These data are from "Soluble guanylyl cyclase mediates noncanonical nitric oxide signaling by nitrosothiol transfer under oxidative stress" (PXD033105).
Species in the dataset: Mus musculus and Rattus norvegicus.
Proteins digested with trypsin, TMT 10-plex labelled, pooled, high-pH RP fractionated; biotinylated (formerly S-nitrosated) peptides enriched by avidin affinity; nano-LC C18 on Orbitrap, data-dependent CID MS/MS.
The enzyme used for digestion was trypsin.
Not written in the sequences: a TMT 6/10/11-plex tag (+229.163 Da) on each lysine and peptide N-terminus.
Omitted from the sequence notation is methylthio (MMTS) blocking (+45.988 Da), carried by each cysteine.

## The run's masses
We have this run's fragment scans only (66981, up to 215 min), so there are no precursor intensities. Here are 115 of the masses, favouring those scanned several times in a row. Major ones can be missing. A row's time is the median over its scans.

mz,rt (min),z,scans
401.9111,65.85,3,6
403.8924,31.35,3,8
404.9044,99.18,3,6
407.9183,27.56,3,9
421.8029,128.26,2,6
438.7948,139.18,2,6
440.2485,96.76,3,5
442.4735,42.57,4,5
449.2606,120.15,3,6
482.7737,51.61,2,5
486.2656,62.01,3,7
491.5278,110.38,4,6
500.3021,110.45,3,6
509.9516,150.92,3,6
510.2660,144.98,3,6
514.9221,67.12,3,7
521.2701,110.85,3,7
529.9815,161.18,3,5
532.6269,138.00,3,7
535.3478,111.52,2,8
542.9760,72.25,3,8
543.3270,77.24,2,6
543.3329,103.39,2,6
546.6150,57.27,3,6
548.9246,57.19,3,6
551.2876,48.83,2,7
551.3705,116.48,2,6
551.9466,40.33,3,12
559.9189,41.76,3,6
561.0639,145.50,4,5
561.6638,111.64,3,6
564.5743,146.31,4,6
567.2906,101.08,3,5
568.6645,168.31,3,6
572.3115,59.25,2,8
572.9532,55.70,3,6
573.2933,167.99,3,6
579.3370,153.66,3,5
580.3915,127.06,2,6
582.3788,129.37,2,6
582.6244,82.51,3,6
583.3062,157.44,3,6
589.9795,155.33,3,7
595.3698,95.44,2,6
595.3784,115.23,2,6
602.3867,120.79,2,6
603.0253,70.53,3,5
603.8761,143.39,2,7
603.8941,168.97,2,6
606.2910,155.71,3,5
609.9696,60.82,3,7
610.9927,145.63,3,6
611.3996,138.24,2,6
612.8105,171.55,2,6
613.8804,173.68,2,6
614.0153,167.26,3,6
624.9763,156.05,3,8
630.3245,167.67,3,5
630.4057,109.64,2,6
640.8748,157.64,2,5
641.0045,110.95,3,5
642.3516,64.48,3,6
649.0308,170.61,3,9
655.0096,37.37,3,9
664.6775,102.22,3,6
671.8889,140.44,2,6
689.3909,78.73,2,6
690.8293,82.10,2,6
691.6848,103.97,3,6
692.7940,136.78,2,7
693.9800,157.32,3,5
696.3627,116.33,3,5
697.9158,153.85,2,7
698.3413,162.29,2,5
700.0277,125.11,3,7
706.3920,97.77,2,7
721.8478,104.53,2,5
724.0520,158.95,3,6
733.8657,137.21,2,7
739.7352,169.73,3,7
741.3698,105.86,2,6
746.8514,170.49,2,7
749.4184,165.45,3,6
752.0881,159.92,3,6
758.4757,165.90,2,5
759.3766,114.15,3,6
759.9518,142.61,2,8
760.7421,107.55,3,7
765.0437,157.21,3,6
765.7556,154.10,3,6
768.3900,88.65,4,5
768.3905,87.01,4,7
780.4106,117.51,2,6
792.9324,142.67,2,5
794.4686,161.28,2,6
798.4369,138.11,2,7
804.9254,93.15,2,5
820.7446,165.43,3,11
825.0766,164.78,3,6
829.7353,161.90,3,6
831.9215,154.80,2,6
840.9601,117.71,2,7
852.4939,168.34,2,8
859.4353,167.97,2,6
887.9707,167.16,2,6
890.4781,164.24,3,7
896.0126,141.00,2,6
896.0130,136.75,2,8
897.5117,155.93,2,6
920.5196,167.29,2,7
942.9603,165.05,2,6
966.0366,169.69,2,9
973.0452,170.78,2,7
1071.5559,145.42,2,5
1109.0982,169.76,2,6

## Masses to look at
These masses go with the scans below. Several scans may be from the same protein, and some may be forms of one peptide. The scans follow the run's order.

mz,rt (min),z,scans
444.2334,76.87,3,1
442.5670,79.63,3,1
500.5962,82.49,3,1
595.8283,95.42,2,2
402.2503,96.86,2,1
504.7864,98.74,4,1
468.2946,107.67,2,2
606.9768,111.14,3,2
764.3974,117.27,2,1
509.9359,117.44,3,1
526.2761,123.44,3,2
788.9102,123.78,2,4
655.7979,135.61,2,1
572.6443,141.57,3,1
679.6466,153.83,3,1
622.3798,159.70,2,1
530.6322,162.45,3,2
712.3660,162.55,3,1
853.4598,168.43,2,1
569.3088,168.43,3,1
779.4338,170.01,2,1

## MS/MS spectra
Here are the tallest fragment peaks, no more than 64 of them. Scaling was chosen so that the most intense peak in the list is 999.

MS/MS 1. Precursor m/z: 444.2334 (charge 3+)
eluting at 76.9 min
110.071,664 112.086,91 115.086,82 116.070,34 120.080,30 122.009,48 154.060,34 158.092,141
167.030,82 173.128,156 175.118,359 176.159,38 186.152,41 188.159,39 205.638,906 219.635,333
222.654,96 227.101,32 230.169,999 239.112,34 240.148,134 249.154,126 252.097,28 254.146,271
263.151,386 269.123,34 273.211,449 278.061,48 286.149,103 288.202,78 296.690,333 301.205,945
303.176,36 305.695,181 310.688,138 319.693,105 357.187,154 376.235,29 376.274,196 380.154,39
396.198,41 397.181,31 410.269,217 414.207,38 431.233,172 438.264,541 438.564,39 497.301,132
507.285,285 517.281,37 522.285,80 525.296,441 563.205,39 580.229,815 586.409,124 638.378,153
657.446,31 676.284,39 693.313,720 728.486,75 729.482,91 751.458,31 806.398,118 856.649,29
Call: AHSLLCQQR, probability 99%
From: 7-methylguanosine phosphate-specific 5'-nucleotidase (Nt5c3b, Q6AYP7, Rattus norvegicus)
Peaks accounted for: 230.17 [whole tag], 301.21 [b1], 580.23 [y4], 693.31 [y5], 110.07 [imm. H], 438.26 [b2], 273.21 [a1], 525.30 [b3], 263.15 [b3²⁺], 175.12 [y1], 219.64 [b2²⁺], 507.29 [b3-H2O], 254.15 [b3-H2O²⁺], 410.27 [a2], 431.23 [y3], 638.38 [b4], 158.09 [y1-NH3], 310.69 [b4-H2O²⁺], 497.30 [a3], 806.40 [y6], 319.69 [b4²⁺], 286.15 [y2-NH3], 112.09 [imm. R-NH3], 278.06 [int(CQ)], 563.21 [y4-NH3], 676.28 [y5-NH3], 414.21 [y3-NH3], 303.18 [y2], 751.46 [b5], 376.24 [b5²⁺]

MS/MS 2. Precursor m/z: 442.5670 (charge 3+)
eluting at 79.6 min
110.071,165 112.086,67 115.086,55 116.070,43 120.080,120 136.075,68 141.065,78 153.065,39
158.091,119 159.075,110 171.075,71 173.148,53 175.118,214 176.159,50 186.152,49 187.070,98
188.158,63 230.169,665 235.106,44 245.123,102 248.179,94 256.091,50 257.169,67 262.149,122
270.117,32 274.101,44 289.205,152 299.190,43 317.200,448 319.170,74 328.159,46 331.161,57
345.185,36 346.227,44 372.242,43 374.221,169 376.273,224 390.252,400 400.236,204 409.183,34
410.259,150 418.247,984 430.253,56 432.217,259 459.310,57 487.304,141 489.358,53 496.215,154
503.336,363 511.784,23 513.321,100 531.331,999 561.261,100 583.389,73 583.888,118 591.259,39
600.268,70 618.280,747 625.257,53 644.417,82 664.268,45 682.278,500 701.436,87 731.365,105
Call: STIIGESM(ox)SR, probability 99%
From: Arginine--tRNA ligase, cytoplasmic (Rars1, P40329, Rattus norvegicus)
Peaks accounted for: 531.33 [b3], 418.25 [b2], 618.28 [y6-CH4SO], 230.17 [whole tag], 682.28 [y6], 317.20 [b1], 390.25 [a2], 503.34 [a3], 432.22 [y4-CH4SO], 175.12 [y1], 400.24 [b2-H2O], 496.22 [y4], 289.21 [a1], 262.15 [y2], 158.09 [y1-NH3], 159.08 [int(GE-CO)], 731.37 [y7-CH4SO], 245.12 [y2-NH3], 561.26 [y5-CH4SO], 513.32 [b3-H2O], 187.07 [int(GE)], 701.44 [b5], 644.42 [b4], 112.09 [imm. R-NH3], 625.26 [y5], 256.09 [int(GES-H2O)], 664.27 [y6-H2O], 274.10 [int(GES)], 345.19 [y3-CH4SO], 409.18 [y3]

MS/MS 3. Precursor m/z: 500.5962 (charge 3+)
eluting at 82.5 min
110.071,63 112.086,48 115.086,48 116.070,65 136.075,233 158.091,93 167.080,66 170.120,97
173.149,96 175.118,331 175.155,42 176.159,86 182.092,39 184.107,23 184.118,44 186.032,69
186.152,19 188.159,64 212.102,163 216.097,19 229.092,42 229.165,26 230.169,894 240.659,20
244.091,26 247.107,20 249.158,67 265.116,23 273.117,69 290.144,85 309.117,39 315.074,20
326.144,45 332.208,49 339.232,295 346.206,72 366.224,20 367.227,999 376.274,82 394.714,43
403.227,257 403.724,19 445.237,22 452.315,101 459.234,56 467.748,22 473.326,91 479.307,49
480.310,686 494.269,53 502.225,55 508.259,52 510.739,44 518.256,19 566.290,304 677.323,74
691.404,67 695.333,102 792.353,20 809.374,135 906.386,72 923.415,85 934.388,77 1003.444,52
Call: HLPNNEYIDR, probability 99%
From: Arginine--tRNA ligase, cytoplasmic (Rars1, P40329, Rattus norvegicus)
Peaks accounted for: 367.23 [b1], 230.17 [whole tag], 480.31 [b2], 175.12 [y1], 566.29 [y4], 339.23 [a1], 403.23 [y3], 136.08 [imm. Y], 212.10 [int(PN)], 809.37 [y6], 695.33 [y5], 452.32 [a2], 158.09 [y1-NH3], 923.42 [y7], 290.14 [y2], 677.32 [y5-H2O], 346.21 [b4²⁺], 906.39 [y7-NH3], 273.12 [y2-NH3], 691.40 [b4], 110.07 [imm. H], 459.23 [b6-NH3²⁺], 502.23 [y8-NH3²⁺], 1003.44 [y8-NH3], 112.09 [imm. R-NH3], 326.14 [int(PNN)], 184.12 [b1²⁺], 510.74 [y8²⁺], 394.71 [b5-NH3²⁺], 229.09 [int(NN)], 244.09 [int(NE)], 184.11 [int(PN-CO)], 467.75 [b6²⁺], 792.35 [y6-NH3], 240.66 [b2²⁺], 216.10 [int(NE-CO)]

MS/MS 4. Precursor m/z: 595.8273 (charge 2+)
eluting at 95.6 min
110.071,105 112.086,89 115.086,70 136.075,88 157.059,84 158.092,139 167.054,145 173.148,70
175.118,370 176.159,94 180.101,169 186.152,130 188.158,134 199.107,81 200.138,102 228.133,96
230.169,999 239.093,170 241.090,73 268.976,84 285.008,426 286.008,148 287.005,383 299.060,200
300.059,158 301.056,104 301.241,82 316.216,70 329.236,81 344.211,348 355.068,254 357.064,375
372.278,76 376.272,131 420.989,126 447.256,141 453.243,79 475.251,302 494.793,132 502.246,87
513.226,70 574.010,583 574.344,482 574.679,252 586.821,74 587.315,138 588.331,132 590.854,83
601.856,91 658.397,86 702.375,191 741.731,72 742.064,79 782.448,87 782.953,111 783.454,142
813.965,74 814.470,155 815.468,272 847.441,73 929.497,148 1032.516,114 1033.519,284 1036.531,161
Call: NMININSR, probability 99%
From: Arginine--tRNA ligase, cytoplasmic (Rars1, P40329, Rattus norvegicus)
Peaks accounted for: 230.17 [whole tag], 175.12 [y1], 344.21 [b1], 475.25 [b2], 815.47 [b5], 702.38 [b4], 929.50 [b6], 447.26 [a2], 158.09 [y1-NH3], 587.32 [p-NH3²⁺], 588.33 [b3], 112.09 [imm. R-NH3], 586.82 [p-H2O²⁺], 847.44 [y7], 316.22 [a1]

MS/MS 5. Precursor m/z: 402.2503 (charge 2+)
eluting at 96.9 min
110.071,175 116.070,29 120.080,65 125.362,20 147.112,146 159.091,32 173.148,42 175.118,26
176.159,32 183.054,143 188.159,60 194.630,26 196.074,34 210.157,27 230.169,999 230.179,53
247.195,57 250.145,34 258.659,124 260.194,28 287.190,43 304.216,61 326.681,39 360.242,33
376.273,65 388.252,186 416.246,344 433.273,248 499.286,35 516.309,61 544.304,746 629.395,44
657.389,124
Call: unidentified

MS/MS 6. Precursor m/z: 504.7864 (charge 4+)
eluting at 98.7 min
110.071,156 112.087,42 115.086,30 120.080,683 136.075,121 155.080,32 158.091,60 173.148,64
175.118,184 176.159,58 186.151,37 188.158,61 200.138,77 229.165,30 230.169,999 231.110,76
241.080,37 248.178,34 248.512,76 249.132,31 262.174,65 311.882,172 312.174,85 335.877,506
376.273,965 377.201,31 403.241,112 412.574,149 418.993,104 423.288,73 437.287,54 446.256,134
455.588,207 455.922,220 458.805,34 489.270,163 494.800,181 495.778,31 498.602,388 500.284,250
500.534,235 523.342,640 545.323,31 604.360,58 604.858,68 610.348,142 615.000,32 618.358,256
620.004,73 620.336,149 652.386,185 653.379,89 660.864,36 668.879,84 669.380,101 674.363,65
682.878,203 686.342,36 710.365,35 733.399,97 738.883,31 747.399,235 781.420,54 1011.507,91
Call: KRFDTEEEFK, probability 98%
From: Arginine--tRNA ligase, cytoplasmic (Rars1, P40329, Rattus norvegicus)
Peaks accounted for: 230.17 [whole tag], 376.27 [y1], 120.08 [imm. F], 523.34 [y2], 335.88 [b4³⁺], 498.60 [b8³⁺], 618.36 [b6²⁺], 500.28 [p-H2O⁴⁺], 500.53 [p-NH3⁴⁺], 747.40 [b8²⁺], 455.92 [b7³⁺ M+1], 455.59 [b7³⁺], 682.88 [b7²⁺], 652.39 [y3], 494.80 [b4-NH3²⁺], 412.57 [b6³⁺], 1011.51 [y6], 248.51 [b2³⁺], 262.17 [y2²⁺], 674.36 [b7-NH3²⁺], 437.29 [b3-NH3²⁺], 781.42 [y4], 112.09 [imm. R-NH3], 738.88 [b8-NH3²⁺], 545.32 [b5-NH3²⁺]

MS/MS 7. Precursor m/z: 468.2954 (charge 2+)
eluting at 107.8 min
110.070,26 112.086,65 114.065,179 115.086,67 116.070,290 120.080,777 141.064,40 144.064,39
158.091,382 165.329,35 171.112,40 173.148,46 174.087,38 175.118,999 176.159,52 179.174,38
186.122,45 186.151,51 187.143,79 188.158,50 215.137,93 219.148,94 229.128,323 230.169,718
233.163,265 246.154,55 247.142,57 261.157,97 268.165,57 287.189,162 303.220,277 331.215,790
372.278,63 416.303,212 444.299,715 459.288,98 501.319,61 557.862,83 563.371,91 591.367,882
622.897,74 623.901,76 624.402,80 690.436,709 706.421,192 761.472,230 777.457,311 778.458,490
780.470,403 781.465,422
Call: not identified

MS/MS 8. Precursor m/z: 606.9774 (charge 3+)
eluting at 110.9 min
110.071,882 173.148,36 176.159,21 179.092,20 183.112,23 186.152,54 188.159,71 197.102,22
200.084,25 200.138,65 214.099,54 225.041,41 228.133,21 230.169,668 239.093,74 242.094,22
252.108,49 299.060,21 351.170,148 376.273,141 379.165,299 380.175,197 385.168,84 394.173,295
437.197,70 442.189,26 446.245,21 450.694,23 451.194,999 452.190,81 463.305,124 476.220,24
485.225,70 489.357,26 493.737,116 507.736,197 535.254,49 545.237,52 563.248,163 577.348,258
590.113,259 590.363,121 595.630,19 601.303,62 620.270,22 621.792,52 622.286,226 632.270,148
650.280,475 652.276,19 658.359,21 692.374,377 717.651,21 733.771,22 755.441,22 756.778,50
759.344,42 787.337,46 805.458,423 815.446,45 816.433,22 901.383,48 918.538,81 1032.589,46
Call: CPSSHNILDNSK, probability 99%
From: 7-methylguanosine phosphate-specific 5'-nucleotidase (Nt5c3b, Q6AYP7, Rattus norvegicus)
Peaks accounted for: 451.19 [b6²⁺], 110.07 [imm. H], 230.17 [whole tag], 650.28 [b4], 805.46 [y5], 692.37 [y4], 379.17 [b1], 394.17 [b5²⁺], 577.35 [y3], 622.29 [a4], 507.74 [b7²⁺], 563.25 [b3], 632.27 [b4-H2O], 351.17 [a1], 376.27 [y1], 463.31 [y2], 385.17 [b5-H2O²⁺], 918.54 [y6], 200.14 [int(NI-CO)], 601.30 [p-NH3³⁺], 621.79 [b9²⁺], 545.24 [b3-H2O], 535.25 [a3], 252.11 [int(HN)], 901.38 [b6], 1032.59 [y7], 787.34 [b5], 759.34 [a5], 442.19 [b6-H2O²⁺], 476.22 [b2], 228.13 [int(NI)]

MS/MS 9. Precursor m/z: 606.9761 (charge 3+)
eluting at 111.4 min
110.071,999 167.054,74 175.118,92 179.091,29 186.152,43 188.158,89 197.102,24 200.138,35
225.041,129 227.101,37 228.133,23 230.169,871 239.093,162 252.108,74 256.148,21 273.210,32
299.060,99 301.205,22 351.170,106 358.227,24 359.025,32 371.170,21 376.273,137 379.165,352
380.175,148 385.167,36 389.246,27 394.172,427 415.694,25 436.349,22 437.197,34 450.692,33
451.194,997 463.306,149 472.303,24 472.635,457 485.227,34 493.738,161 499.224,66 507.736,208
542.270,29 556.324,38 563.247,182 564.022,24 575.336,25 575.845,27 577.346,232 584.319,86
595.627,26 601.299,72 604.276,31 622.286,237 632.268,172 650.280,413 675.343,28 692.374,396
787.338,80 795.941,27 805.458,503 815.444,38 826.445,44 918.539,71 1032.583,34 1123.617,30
Same precursor as scan 8 and at about the same time. Shared peaks include scan 8's b7²⁺, y1, y2, y3, y4, y5, y6 and y7.
Call: CPSSHNILDNSK, probability 99%
From: 7-methylguanosine phosphate-specific 5'-nucleotidase (Nt5c3b, Q6AYP7, Rattus norvegicus)
Peaks accounted for: 110.07 [imm. H], 451.19 [b6²⁺], 230.17 [whole tag], 805.46 [y5], 394.17 [b5²⁺], 650.28 [b4], 692.37 [y4], 379.17 [b1], 622.29 [a4], 577.35 [y3], 507.74 [b7²⁺], 563.25 [b3], 632.27 [b4-H2O], 463.31 [y2], 376.27 [y1], 351.17 [a1], 787.34 [b5], 252.11 [int(HN)], 601.30 [p-NH3³⁺], 918.54 [y6], 499.22 [b7-NH3²⁺], 385.17 [b5-H2O²⁺], 200.14 [int(NI-CO)], 1032.58 [y7], 675.34 [y4-NH3], 228.13 [int(NI)]

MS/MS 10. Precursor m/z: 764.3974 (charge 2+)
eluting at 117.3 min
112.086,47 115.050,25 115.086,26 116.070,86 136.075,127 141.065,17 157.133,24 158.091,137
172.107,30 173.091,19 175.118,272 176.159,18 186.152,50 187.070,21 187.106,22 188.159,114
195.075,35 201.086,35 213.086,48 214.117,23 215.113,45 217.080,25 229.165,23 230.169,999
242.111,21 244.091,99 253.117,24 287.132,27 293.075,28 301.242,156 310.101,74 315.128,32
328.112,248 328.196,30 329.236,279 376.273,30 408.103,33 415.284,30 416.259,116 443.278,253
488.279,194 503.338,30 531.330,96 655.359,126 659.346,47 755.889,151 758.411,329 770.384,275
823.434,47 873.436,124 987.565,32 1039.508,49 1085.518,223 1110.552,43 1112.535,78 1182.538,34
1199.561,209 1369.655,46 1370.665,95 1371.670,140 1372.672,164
Call: VNPDDVGGEALGR, probability 99%
From: Hemoglobin subunit beta-1 (Hbb, P02091, Rattus norvegicus) (or a close relative)
Peaks accounted for: 230.17 [whole tag], 758.41 [y8], 329.24 [b1], 770.38 [b5], 175.12 [y1], 443.28 [b2], 328.11 [int(PDD)], 1085.52 [y11], 1199.56 [y12], 301.24 [a1], 755.89 [p-NH3²⁺], 158.09 [y1-NH3], 655.36 [b4], 873.44 [y9], 416.26 [y4], 244.09 [int(GGE)], 1112.54 [b9], 213.09 [int(PD)], 659.35 [y7], 112.09 [imm. R-NH3], 215.11 [y2-NH3], 201.09 [int(EA)], 1182.54 [y12-NH3], 315.13 [int(GGEA)], 328.20 [y3-NH3], 415.28 [a2], 115.05 [int(GG)], 214.12 [int(VGG)], 187.07 [int(GE)], 173.09 [int(EA-CO)]

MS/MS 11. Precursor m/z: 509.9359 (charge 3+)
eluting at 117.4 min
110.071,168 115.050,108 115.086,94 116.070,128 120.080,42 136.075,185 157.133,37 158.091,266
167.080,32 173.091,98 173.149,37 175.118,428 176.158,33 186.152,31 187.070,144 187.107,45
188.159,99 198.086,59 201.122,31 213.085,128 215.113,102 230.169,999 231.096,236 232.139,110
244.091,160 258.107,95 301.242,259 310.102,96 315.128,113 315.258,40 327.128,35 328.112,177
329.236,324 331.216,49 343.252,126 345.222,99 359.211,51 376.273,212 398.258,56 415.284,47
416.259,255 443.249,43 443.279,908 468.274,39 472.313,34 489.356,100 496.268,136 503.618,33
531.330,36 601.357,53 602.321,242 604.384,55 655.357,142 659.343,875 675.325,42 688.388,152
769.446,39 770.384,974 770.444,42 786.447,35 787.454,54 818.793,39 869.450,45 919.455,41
The same neutral mass as scan 10, at another charge and at about the same time. Recurring here: that scan's b1, b2, b4, b5, y1, y4 and y7.
Call: VNPDDVGGEALGR, probability 99%
From: Hemoglobin subunit beta-1 (Hbb, P02091, Rattus norvegicus) (or a close relative)
Peaks accounted for: 230.17 [whole tag], 770.38 [b5], 443.28 [b2], 659.34 [y7], 175.12 [y1], 329.24 [b1], 158.09 [y1-NH3], 301.24 [a1], 416.26 [y4], 602.32 [y6], 328.11 [int(PDD)], 244.09 [int(GGE)], 187.07 [int(GE)], 655.36 [b4], 213.09 [int(PD)], 315.13 [int(GGEA)], 232.14 [y2], 115.05 [int(GG)], 215.11 [y2-NH3], 345.22 [y3], 258.11 [int(GEA)], 415.28 [a2], 869.45 [b6], 327.13 [int(NPD)]

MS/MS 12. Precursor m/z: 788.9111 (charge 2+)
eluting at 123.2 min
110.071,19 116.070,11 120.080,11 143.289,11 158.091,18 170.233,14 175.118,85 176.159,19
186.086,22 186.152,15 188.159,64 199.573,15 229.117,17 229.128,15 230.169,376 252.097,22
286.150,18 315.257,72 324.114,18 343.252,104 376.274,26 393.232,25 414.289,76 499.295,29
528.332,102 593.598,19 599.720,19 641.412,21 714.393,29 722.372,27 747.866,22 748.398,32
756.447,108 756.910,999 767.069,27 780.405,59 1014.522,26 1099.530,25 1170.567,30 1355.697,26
Call: LANIDEEM(ox)LQR, probability 99%
From: Arginine--tRNA ligase, cytoplasmic (Rars1, P40329, Rattus norvegicus)
Peaks accounted for: 756.91 [p-CH4SO²⁺], 230.17 [whole tag], 756.45 [b5], 343.25 [b1], 528.33 [b3], 175.12 [y1], 414.29 [b2], 315.26 [a1], 1170.57 [y10-CH4SO], 499.30 [y4-CH4SO], 1014.52 [b7], 1099.53 [y9-CH4SO], 641.41 [b4], 286.15 [y2-NH3], 158.09 [y1-NH3]

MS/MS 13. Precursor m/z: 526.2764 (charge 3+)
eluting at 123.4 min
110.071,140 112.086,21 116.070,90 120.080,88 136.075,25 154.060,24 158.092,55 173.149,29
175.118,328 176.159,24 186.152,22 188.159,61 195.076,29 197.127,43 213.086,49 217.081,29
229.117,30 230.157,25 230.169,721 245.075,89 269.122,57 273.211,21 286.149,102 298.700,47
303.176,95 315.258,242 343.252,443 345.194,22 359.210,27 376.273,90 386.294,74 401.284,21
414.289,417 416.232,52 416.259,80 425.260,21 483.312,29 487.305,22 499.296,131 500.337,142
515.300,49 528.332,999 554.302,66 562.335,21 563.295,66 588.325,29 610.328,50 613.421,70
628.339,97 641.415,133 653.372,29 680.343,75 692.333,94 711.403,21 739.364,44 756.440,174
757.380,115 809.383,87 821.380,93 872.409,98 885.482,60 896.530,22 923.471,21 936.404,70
The same neutral mass as scan 12, in a different charge state and at about the same time. Shared peaks include that scan's b1, b2, b3, b4, b5 and y1.
Call: LANIDEEM(ox)LQR, probability 99%
From: Arginine--tRNA ligase, cytoplasmic (Rars1, P40329, Rattus norvegicus)
Peaks accounted for: 528.33 [b3], 230.17 [whole tag], 343.25 [b1], 414.29 [b2], 175.12 [y1], 315.26 [a1], 756.44 [b5], 500.34 [a3], 641.42 [b4], 499.30 [y4-CH4SO], 757.38 [y6-CH4SO], 286.15 [y2-NH3], 872.41 [y7-CH4SO], 628.34 [y5-CH4SO], 303.18 [y2], 692.33 [y5], 821.38 [y6], 245.08 [int(DE)], 416.26 [y3], 386.29 [a2], 936.40 [y7], 613.42 [a4], 563.30 [y4], 885.48 [b6], 158.09 [y1-NH3], 229.12 [int(ID)], 217.08 [int(DE-CO)], 112.09 [imm. R-NH3]

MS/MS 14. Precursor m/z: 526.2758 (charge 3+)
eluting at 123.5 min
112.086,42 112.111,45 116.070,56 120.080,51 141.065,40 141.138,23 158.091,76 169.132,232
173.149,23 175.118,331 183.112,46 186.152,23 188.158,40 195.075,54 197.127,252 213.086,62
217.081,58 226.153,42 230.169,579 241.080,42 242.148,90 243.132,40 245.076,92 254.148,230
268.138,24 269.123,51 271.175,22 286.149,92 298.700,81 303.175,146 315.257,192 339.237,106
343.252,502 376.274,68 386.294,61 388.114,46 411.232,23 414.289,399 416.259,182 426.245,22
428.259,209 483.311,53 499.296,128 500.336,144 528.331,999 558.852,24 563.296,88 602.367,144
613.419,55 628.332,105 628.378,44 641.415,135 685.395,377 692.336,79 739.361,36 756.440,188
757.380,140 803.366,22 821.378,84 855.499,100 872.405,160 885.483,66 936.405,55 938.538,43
The same precursor as scan 13 and at about the same time. Recurring here: that scan's b6, y1, y2, y3, y4, y5, y6 and y7.
Call: LANIDEEM(ox)LQR, probability 99%
From: Arginine--tRNA ligase, cytoplasmic (Rars1, P40329, Rattus norvegicus)
Peaks accounted for: 528.33 [b3], 230.17 [whole tag], 343.25 [b1], 414.29 [b2], 175.12 [y1], 315.26 [a1], 756.44 [b5], 416.26 [y3], 872.41 [y7-CH4SO], 303.18 [y2], 500.34 [a3], 757.38 [y6-CH4SO], 641.42 [b4], 499.30 [y4-CH4SO], 245.08 [int(DE)], 286.15 [y2-NH3], 242.15 [int(LQ)], 563.30 [y4], 821.38 [y6], 692.34 [y5], 158.09 [y1-NH3], 885.48 [b6], 386.29 [a2], 217.08 [int(DE-CO)], 936.41 [y7], 613.42 [a4], 112.09 [imm. R-NH3], 803.37 [y6-H2O]

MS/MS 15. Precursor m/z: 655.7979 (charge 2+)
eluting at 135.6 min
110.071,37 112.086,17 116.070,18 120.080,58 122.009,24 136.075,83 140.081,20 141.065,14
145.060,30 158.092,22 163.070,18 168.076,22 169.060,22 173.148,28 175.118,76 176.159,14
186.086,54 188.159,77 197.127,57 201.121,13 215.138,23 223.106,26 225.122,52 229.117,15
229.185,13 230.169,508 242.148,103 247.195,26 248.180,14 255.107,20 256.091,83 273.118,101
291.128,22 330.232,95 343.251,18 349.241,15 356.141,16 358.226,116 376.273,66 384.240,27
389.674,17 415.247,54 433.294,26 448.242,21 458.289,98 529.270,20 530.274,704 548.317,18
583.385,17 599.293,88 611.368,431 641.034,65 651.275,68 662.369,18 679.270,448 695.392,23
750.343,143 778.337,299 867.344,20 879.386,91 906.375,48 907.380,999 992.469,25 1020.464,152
Call: QGDCVELQGS, probability 99%
From: 7-methylguanosine phosphate-specific 5'-nucleotidase (Nt5c3b, Q6AYP7, Rattus norvegicus)
Peaks accounted for: 907.38 [b6], 530.27 [b3], 230.17 [whole tag], 679.27 [b4], 778.34 [b5], 1020.46 [b7], 750.34 [a5], 358.23 [b1], 242.15 [int(LQ)], 273.12 [y3-H2O], 330.23 [a1], 879.39 [a6], 651.28 [a4], 186.09 [int(QG)], 415.25 [b2], 145.06 [y2-H2O], 992.47 [a7], 158.09 [int(QG-CO)], 291.13 [y3], 163.07 [y2], 229.12 [int(VE)], 201.12 [int(VE-CO)]

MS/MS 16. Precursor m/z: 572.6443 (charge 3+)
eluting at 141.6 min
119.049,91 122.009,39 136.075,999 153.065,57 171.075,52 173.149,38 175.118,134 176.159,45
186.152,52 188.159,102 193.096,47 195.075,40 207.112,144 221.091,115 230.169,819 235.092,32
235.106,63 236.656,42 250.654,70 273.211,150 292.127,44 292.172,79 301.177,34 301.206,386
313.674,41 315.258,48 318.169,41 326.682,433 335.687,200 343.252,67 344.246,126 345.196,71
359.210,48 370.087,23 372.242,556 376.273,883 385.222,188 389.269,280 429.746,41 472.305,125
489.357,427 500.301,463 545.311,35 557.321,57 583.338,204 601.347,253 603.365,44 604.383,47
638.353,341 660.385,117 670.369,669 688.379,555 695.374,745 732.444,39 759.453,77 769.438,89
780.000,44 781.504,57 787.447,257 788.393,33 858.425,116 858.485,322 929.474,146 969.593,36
Call: AAQTSVAYGCIK, probability 99%
From: Arginine--tRNA ligase, cytoplasmic (Rars1, P40329, Rattus norvegicus)
Peaks accounted for: 136.08 [imm. Y], 376.27 [y1], 230.17 [whole tag], 695.37 [y4], 670.37 [b5-H2O], 372.24 [b2], 688.38 [b5], 500.30 [b3], 489.36 [y2], 301.21 [b1], 638.35 [y3], 858.49 [b7], 787.45 [b6], 601.35 [b4], 583.34 [b4-H2O], 273.21 [a1], 929.47 [y6], 207.11 [int(AY-CO)], 344.25 [a2], 472.31 [a3], 660.39 [a5], 221.09 [int(YG)], 769.44 [b6-H2O], 759.45 [a6], 235.11 [int(AY)], 193.10 [int(YG-CO)], 292.13 [int(AYG)], 370.09 [int(YGC)]

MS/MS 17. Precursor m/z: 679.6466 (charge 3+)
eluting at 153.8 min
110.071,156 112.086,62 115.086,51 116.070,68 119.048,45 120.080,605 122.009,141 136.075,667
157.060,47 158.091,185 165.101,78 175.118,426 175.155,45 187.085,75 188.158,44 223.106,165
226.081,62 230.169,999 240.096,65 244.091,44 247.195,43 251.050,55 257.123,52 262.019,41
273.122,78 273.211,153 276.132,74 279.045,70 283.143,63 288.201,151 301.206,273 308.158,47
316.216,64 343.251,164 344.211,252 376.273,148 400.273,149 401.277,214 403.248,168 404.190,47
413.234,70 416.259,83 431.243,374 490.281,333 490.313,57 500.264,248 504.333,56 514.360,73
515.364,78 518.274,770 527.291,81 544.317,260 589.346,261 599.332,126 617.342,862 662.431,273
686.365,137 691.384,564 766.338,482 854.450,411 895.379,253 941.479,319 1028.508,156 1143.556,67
Call: NSSVCENSSYFQQLR, probability 99%
From: 7-methylguanosine phosphate-specific 5'-nucleotidase (Nt5c3b, Q6AYP7, Rattus norvegicus)
Peaks accounted for: 230.17 [whole tag], 617.34 [b4], 518.27 [b3], 136.08 [imm. Y], 120.08 [imm. F], 691.38 [y5], 766.34 [b5], 175.12 [y1], 854.45 [y6], 431.24 [b2], 490.28 [a3], 941.48 [y7], 589.35 [a4], 544.32 [y4], 895.38 [b6], 344.21 [b1], 500.26 [b3-H2O], 158.09 [y1-NH3], 403.25 [a2], 1028.51 [y8], 288.20 [y2], 599.33 [b4-H2O], 416.26 [y3], 527.29 [y4-NH3], 276.13 [int(FQ)], 279.05 [int(CE)], 413.23 [b2-H2O], 316.22 [a1], 226.08 [int(EN-H2O)], 112.09 [imm. R-NH3], 251.05 [int(CE-CO)], 257.12 [int(QQ)], 404.19 [int(FQQ)], 244.09 [int(EN)]

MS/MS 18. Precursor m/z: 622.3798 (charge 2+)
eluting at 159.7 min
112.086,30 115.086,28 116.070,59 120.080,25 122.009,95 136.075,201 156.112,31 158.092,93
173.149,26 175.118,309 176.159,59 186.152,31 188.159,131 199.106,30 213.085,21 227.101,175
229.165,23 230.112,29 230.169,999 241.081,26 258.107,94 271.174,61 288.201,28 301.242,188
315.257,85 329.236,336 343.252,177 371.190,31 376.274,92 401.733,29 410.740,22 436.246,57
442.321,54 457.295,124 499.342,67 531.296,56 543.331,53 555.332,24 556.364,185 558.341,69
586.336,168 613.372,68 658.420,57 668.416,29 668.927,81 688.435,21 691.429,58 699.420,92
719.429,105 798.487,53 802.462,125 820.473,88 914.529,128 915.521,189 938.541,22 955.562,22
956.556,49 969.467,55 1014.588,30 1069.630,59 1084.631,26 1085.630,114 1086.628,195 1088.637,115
Call: VQEIVSALR, probability 99%
From: 7-methylguanosine phosphate-specific 5'-nucleotidase (Nt5c3b, Q6AYP7, Rattus norvegicus)
Peaks accounted for: 230.17 [whole tag], 329.24 [b1], 175.12 [y1], 915.52 [y8], 301.24 [a1], 586.34 [b3], 457.30 [b2], 158.09 [y1-NH3], 699.42 [b4], 558.34 [a3], 613.37 [p-H2O²⁺], 271.17 [y2-NH3], 1069.63 [b8], 658.42 [y6], 798.49 [b5], 956.56 [b7], 371.19 [int(QEI)], 112.09 [imm. R-NH3], 288.20 [y2], 938.54 [b7-H2O]

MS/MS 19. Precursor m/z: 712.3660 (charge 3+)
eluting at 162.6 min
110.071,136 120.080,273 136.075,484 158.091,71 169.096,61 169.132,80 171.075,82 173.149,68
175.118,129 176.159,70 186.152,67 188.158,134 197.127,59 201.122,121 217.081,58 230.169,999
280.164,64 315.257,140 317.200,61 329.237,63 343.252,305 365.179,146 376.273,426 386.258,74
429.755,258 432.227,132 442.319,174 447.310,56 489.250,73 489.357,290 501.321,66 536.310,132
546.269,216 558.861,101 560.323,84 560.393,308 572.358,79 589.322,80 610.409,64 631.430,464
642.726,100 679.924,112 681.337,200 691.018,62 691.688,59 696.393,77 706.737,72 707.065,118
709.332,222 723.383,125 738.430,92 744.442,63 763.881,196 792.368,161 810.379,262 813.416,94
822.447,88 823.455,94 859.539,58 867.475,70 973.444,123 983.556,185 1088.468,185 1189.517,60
Call: SDGGYTYDTSDLAAIK, probability 99%
From: Arginine--tRNA ligase, cytoplasmic (Rars1, P40329, Rattus norvegicus)
Peaks accounted for: 230.17 [whole tag], 136.08 [imm. Y], 631.43 [y4], 376.27 [y1], 560.39 [y3], 489.36 [y2], 810.38 [b6], 709.33 [b5], 546.27 [b4], 681.34 [a5], 1088.47 [b8], 792.37 [b6-H2O], 432.23 [b2], 973.44 [b7], 489.25 [b3], 317.20 [b1], 1189.52 [b9], 859.54 [y6]

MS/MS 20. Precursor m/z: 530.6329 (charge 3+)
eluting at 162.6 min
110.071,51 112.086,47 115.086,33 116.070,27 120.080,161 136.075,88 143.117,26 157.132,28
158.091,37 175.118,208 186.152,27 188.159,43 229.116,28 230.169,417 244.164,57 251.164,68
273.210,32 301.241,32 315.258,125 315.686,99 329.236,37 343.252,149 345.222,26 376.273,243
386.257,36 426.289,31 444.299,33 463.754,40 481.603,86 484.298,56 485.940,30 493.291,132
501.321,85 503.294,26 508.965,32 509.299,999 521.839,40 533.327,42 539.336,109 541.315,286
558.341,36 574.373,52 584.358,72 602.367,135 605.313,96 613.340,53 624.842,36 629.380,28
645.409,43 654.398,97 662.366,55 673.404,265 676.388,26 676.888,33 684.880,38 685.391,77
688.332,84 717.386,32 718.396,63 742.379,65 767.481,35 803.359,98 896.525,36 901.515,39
Call: LM(ox)DLLEEGLRR, probability 99%
From: Arginine--tRNA ligase, cytoplasmic (Rars1, P40329, Rattus norvegicus)
Peaks accounted for: 509.30 [p-CH4SO³⁺], 230.17 [whole tag], 541.32 [b3-CH4SO], 175.12 [y1], 343.25 [b1], 493.29 [y8²⁺], 315.26 [a1], 315.69 [y5²⁺], 654.40 [b4-CH4SO], 605.31 [b3], 501.32 [y4], 251.16 [y4²⁺], 742.38 [y6-NH3], 718.40 [b4], 484.30 [y4-NH3], 613.34 [y5-NH3], 112.09 [imm. R-NH3], 158.09 [y1-NH3], 896.53 [b6-CH4SO], 767.48 [b5-CH4SO], 444.30 [y3], 426.29 [y3-H2O]

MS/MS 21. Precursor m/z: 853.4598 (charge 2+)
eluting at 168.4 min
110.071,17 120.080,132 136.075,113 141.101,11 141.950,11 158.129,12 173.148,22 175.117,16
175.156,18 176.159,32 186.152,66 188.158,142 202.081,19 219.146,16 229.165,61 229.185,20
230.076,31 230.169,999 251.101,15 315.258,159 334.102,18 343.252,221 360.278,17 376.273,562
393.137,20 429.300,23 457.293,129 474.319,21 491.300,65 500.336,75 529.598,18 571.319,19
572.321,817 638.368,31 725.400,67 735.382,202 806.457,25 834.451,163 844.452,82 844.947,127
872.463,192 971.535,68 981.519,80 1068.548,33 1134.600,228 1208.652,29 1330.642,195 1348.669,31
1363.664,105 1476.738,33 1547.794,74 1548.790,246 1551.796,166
Call: LNDYVFSFDK, probability 99%
From: Arginine--tRNA ligase, cytoplasmic (Rars1, P40329, Rattus norvegicus)
Peaks accounted for: 230.17 [whole tag], 572.32 [b3], 376.27 [y1], 1134.60 [y7], 343.25 [b1], 735.38 [b4], 1330.64 [b9], 872.46 [y5], 834.45 [b5], 315.26 [a1], 120.08 [imm. F], 457.29 [b2], 844.95 [p-NH3²⁺], 136.08 [imm. Y], 1363.66 [y9], 844.45 [p-H2O²⁺], 981.52 [b6], 971.54 [y6], 725.40 [y4], 491.30 [y2], 1068.55 [b7], 638.37 [y3], 230.08 [int(ND)], 806.46 [a5], 429.30 [a2], 393.14 [int(NDY)], 202.08 [int(ND-CO)]

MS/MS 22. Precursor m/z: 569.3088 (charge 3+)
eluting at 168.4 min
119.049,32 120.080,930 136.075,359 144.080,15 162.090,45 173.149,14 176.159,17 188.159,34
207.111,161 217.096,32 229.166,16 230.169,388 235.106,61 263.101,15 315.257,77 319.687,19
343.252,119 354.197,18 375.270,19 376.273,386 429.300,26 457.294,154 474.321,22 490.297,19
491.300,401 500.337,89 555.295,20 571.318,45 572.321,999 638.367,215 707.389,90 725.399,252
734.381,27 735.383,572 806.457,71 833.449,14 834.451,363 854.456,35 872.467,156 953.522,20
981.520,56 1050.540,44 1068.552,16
Same neutral mass as scan 21, at another charge and at about the same time. Shared peaks include scan 21's b5, b6, b7, y1, y2, y3, y4 and y5.
Call: LNDYVFSFDK, probability 99%
From: Arginine--tRNA ligase, cytoplasmic (Rars1, P40329, Rattus norvegicus)
Peaks accounted for: 572.32 [b3], 120.08 [imm. F], 735.38 [b4], 491.30 [y2], 230.17 [whole tag], 376.27 [y1], 834.45 [b5], 136.08 [imm. Y], 725.40 [y4], 638.37 [y3], 207.11 [int(FS-CO)], 872.47 [y5], 457.29 [b2], 343.25 [b1], 707.39 [y4-H2O], 315.26 [a1], 806.46 [a5], 235.11 [int(FS)], 981.52 [b6], 1050.54 [b7-H2O], 854.46 [y5-H2O], 217.10 [int(FS-H2O)], 429.30 [a2], 953.52 [y6-H2O], 555.30 [b3-NH3], 319.69 [y3²⁺], 354.20 [y4-H2O²⁺], 1068.55 [b7], 263.10 [int(FD)]

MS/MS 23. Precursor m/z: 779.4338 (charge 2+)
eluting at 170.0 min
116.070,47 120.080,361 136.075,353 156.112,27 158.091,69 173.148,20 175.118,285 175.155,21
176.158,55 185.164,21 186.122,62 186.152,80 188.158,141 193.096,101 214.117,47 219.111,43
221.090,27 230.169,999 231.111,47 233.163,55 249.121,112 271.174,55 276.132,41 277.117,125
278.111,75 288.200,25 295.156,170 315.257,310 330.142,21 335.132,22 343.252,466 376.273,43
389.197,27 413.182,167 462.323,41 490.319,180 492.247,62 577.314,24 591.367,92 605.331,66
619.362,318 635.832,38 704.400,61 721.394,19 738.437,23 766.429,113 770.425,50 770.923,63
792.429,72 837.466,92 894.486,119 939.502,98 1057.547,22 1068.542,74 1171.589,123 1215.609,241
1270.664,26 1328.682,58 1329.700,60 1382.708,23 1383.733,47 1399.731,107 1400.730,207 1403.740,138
Call: LFEFAGYNVLR, probability 99%
From: Arginine--tRNA ligase, cytoplasmic (Rars1, P40329, Rattus norvegicus)
Peaks accounted for: 230.17 [whole tag], 343.25 [b1], 120.08 [imm. F], 136.08 [imm. Y], 619.36 [b3], 315.26 [a1], 175.12 [y1], 1215.61 [y10], 490.32 [b2], 277.12 [int(FE)], 1171.59 [b8], 894.49 [b6], 766.43 [b4], 249.12 [int(FE-CO)], 193.10 [int(GY-CO)], 939.50 [y8], 591.37 [a3], 837.47 [b5], 278.11 [int(YN)], 1068.54 [y9], 792.43 [y7], 158.09 [y1-NH3], 770.92 [p-NH3²⁺], 186.12 [int(NV-CO)], 271.17 [y2-NH3], 770.43 [p-H2O²⁺], 214.12 [int(NV)], 1383.73 [b10], 219.11 [int(FA)], 276.13 [int(FAG)], 462.32 [a2], 221.09 [int(GY)], 1270.66 [b9], 288.20 [y2], 738.44 [a4], 1057.55 [b7], 335.13 [int(GYN)], 721.39 [y6]

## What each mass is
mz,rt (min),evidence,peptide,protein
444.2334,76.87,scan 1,AHSLLCQQR,Nt5c3b
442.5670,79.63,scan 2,STIIGESM(ox)SR,Rars1
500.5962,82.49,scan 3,HLPNNEYIDR,Rars1
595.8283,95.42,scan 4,NMININSR,Rars1
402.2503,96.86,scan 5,unknown,-
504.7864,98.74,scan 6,KRFDTEEEFK,Rars1
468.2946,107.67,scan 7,unknown,-
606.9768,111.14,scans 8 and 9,CPSSHNILDNSK,Nt5c3b
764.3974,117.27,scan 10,VNPDDVGGEALGR,Hbb (or a close relative)
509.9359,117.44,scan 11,VNPDDVGGEALGR,Hbb (or a close relative)
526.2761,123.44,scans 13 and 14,LANIDEEM(ox)LQR,Rars1
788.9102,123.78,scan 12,LANIDEEM(ox)LQR,Rars1
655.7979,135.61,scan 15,QGDCVELQGS,Nt5c3b
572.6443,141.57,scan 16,AAQTSVAYGCIK,Rars1
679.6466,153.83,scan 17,NSSVCENSSYFQQLR,Nt5c3b
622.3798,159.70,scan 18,VQEIVSALR,Nt5c3b
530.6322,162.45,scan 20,LM(ox)DLLEEGLRR,Rars1
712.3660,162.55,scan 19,SDGGYTYDTSDLAAIK,Rars1
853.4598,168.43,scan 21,LNDYVFSFDK,Rars1
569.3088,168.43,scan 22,LNDYVFSFDK,Rars1
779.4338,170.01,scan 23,LFEFAGYNVLR,Rars1

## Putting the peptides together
- Scans 1, 8, 9, 15, 17 and 18: 5 peptides of 7-methylguanosine phosphate-specific 5'-nucleotidase (Nt5c3b, Q6AYP7, Rattus norvegicus). These scans cover residues 21-29, 56-67, 109-117, 206-220 and 291-300 of its 300 residues.
- Scans 2, 3, 4, 6, 12, 13, 14, 16, 19, 20, 21, 22 and 23: 10 peptides of Arginine--tRNA ligase, cytoplasmic (Rars1, P40329, Rattus norvegicus). These scans cover residues 72-79, 144-153, 214-234, 278-287, 378-393, 462-472, 493-504, 513-522 and 547-557 of its 660 residues.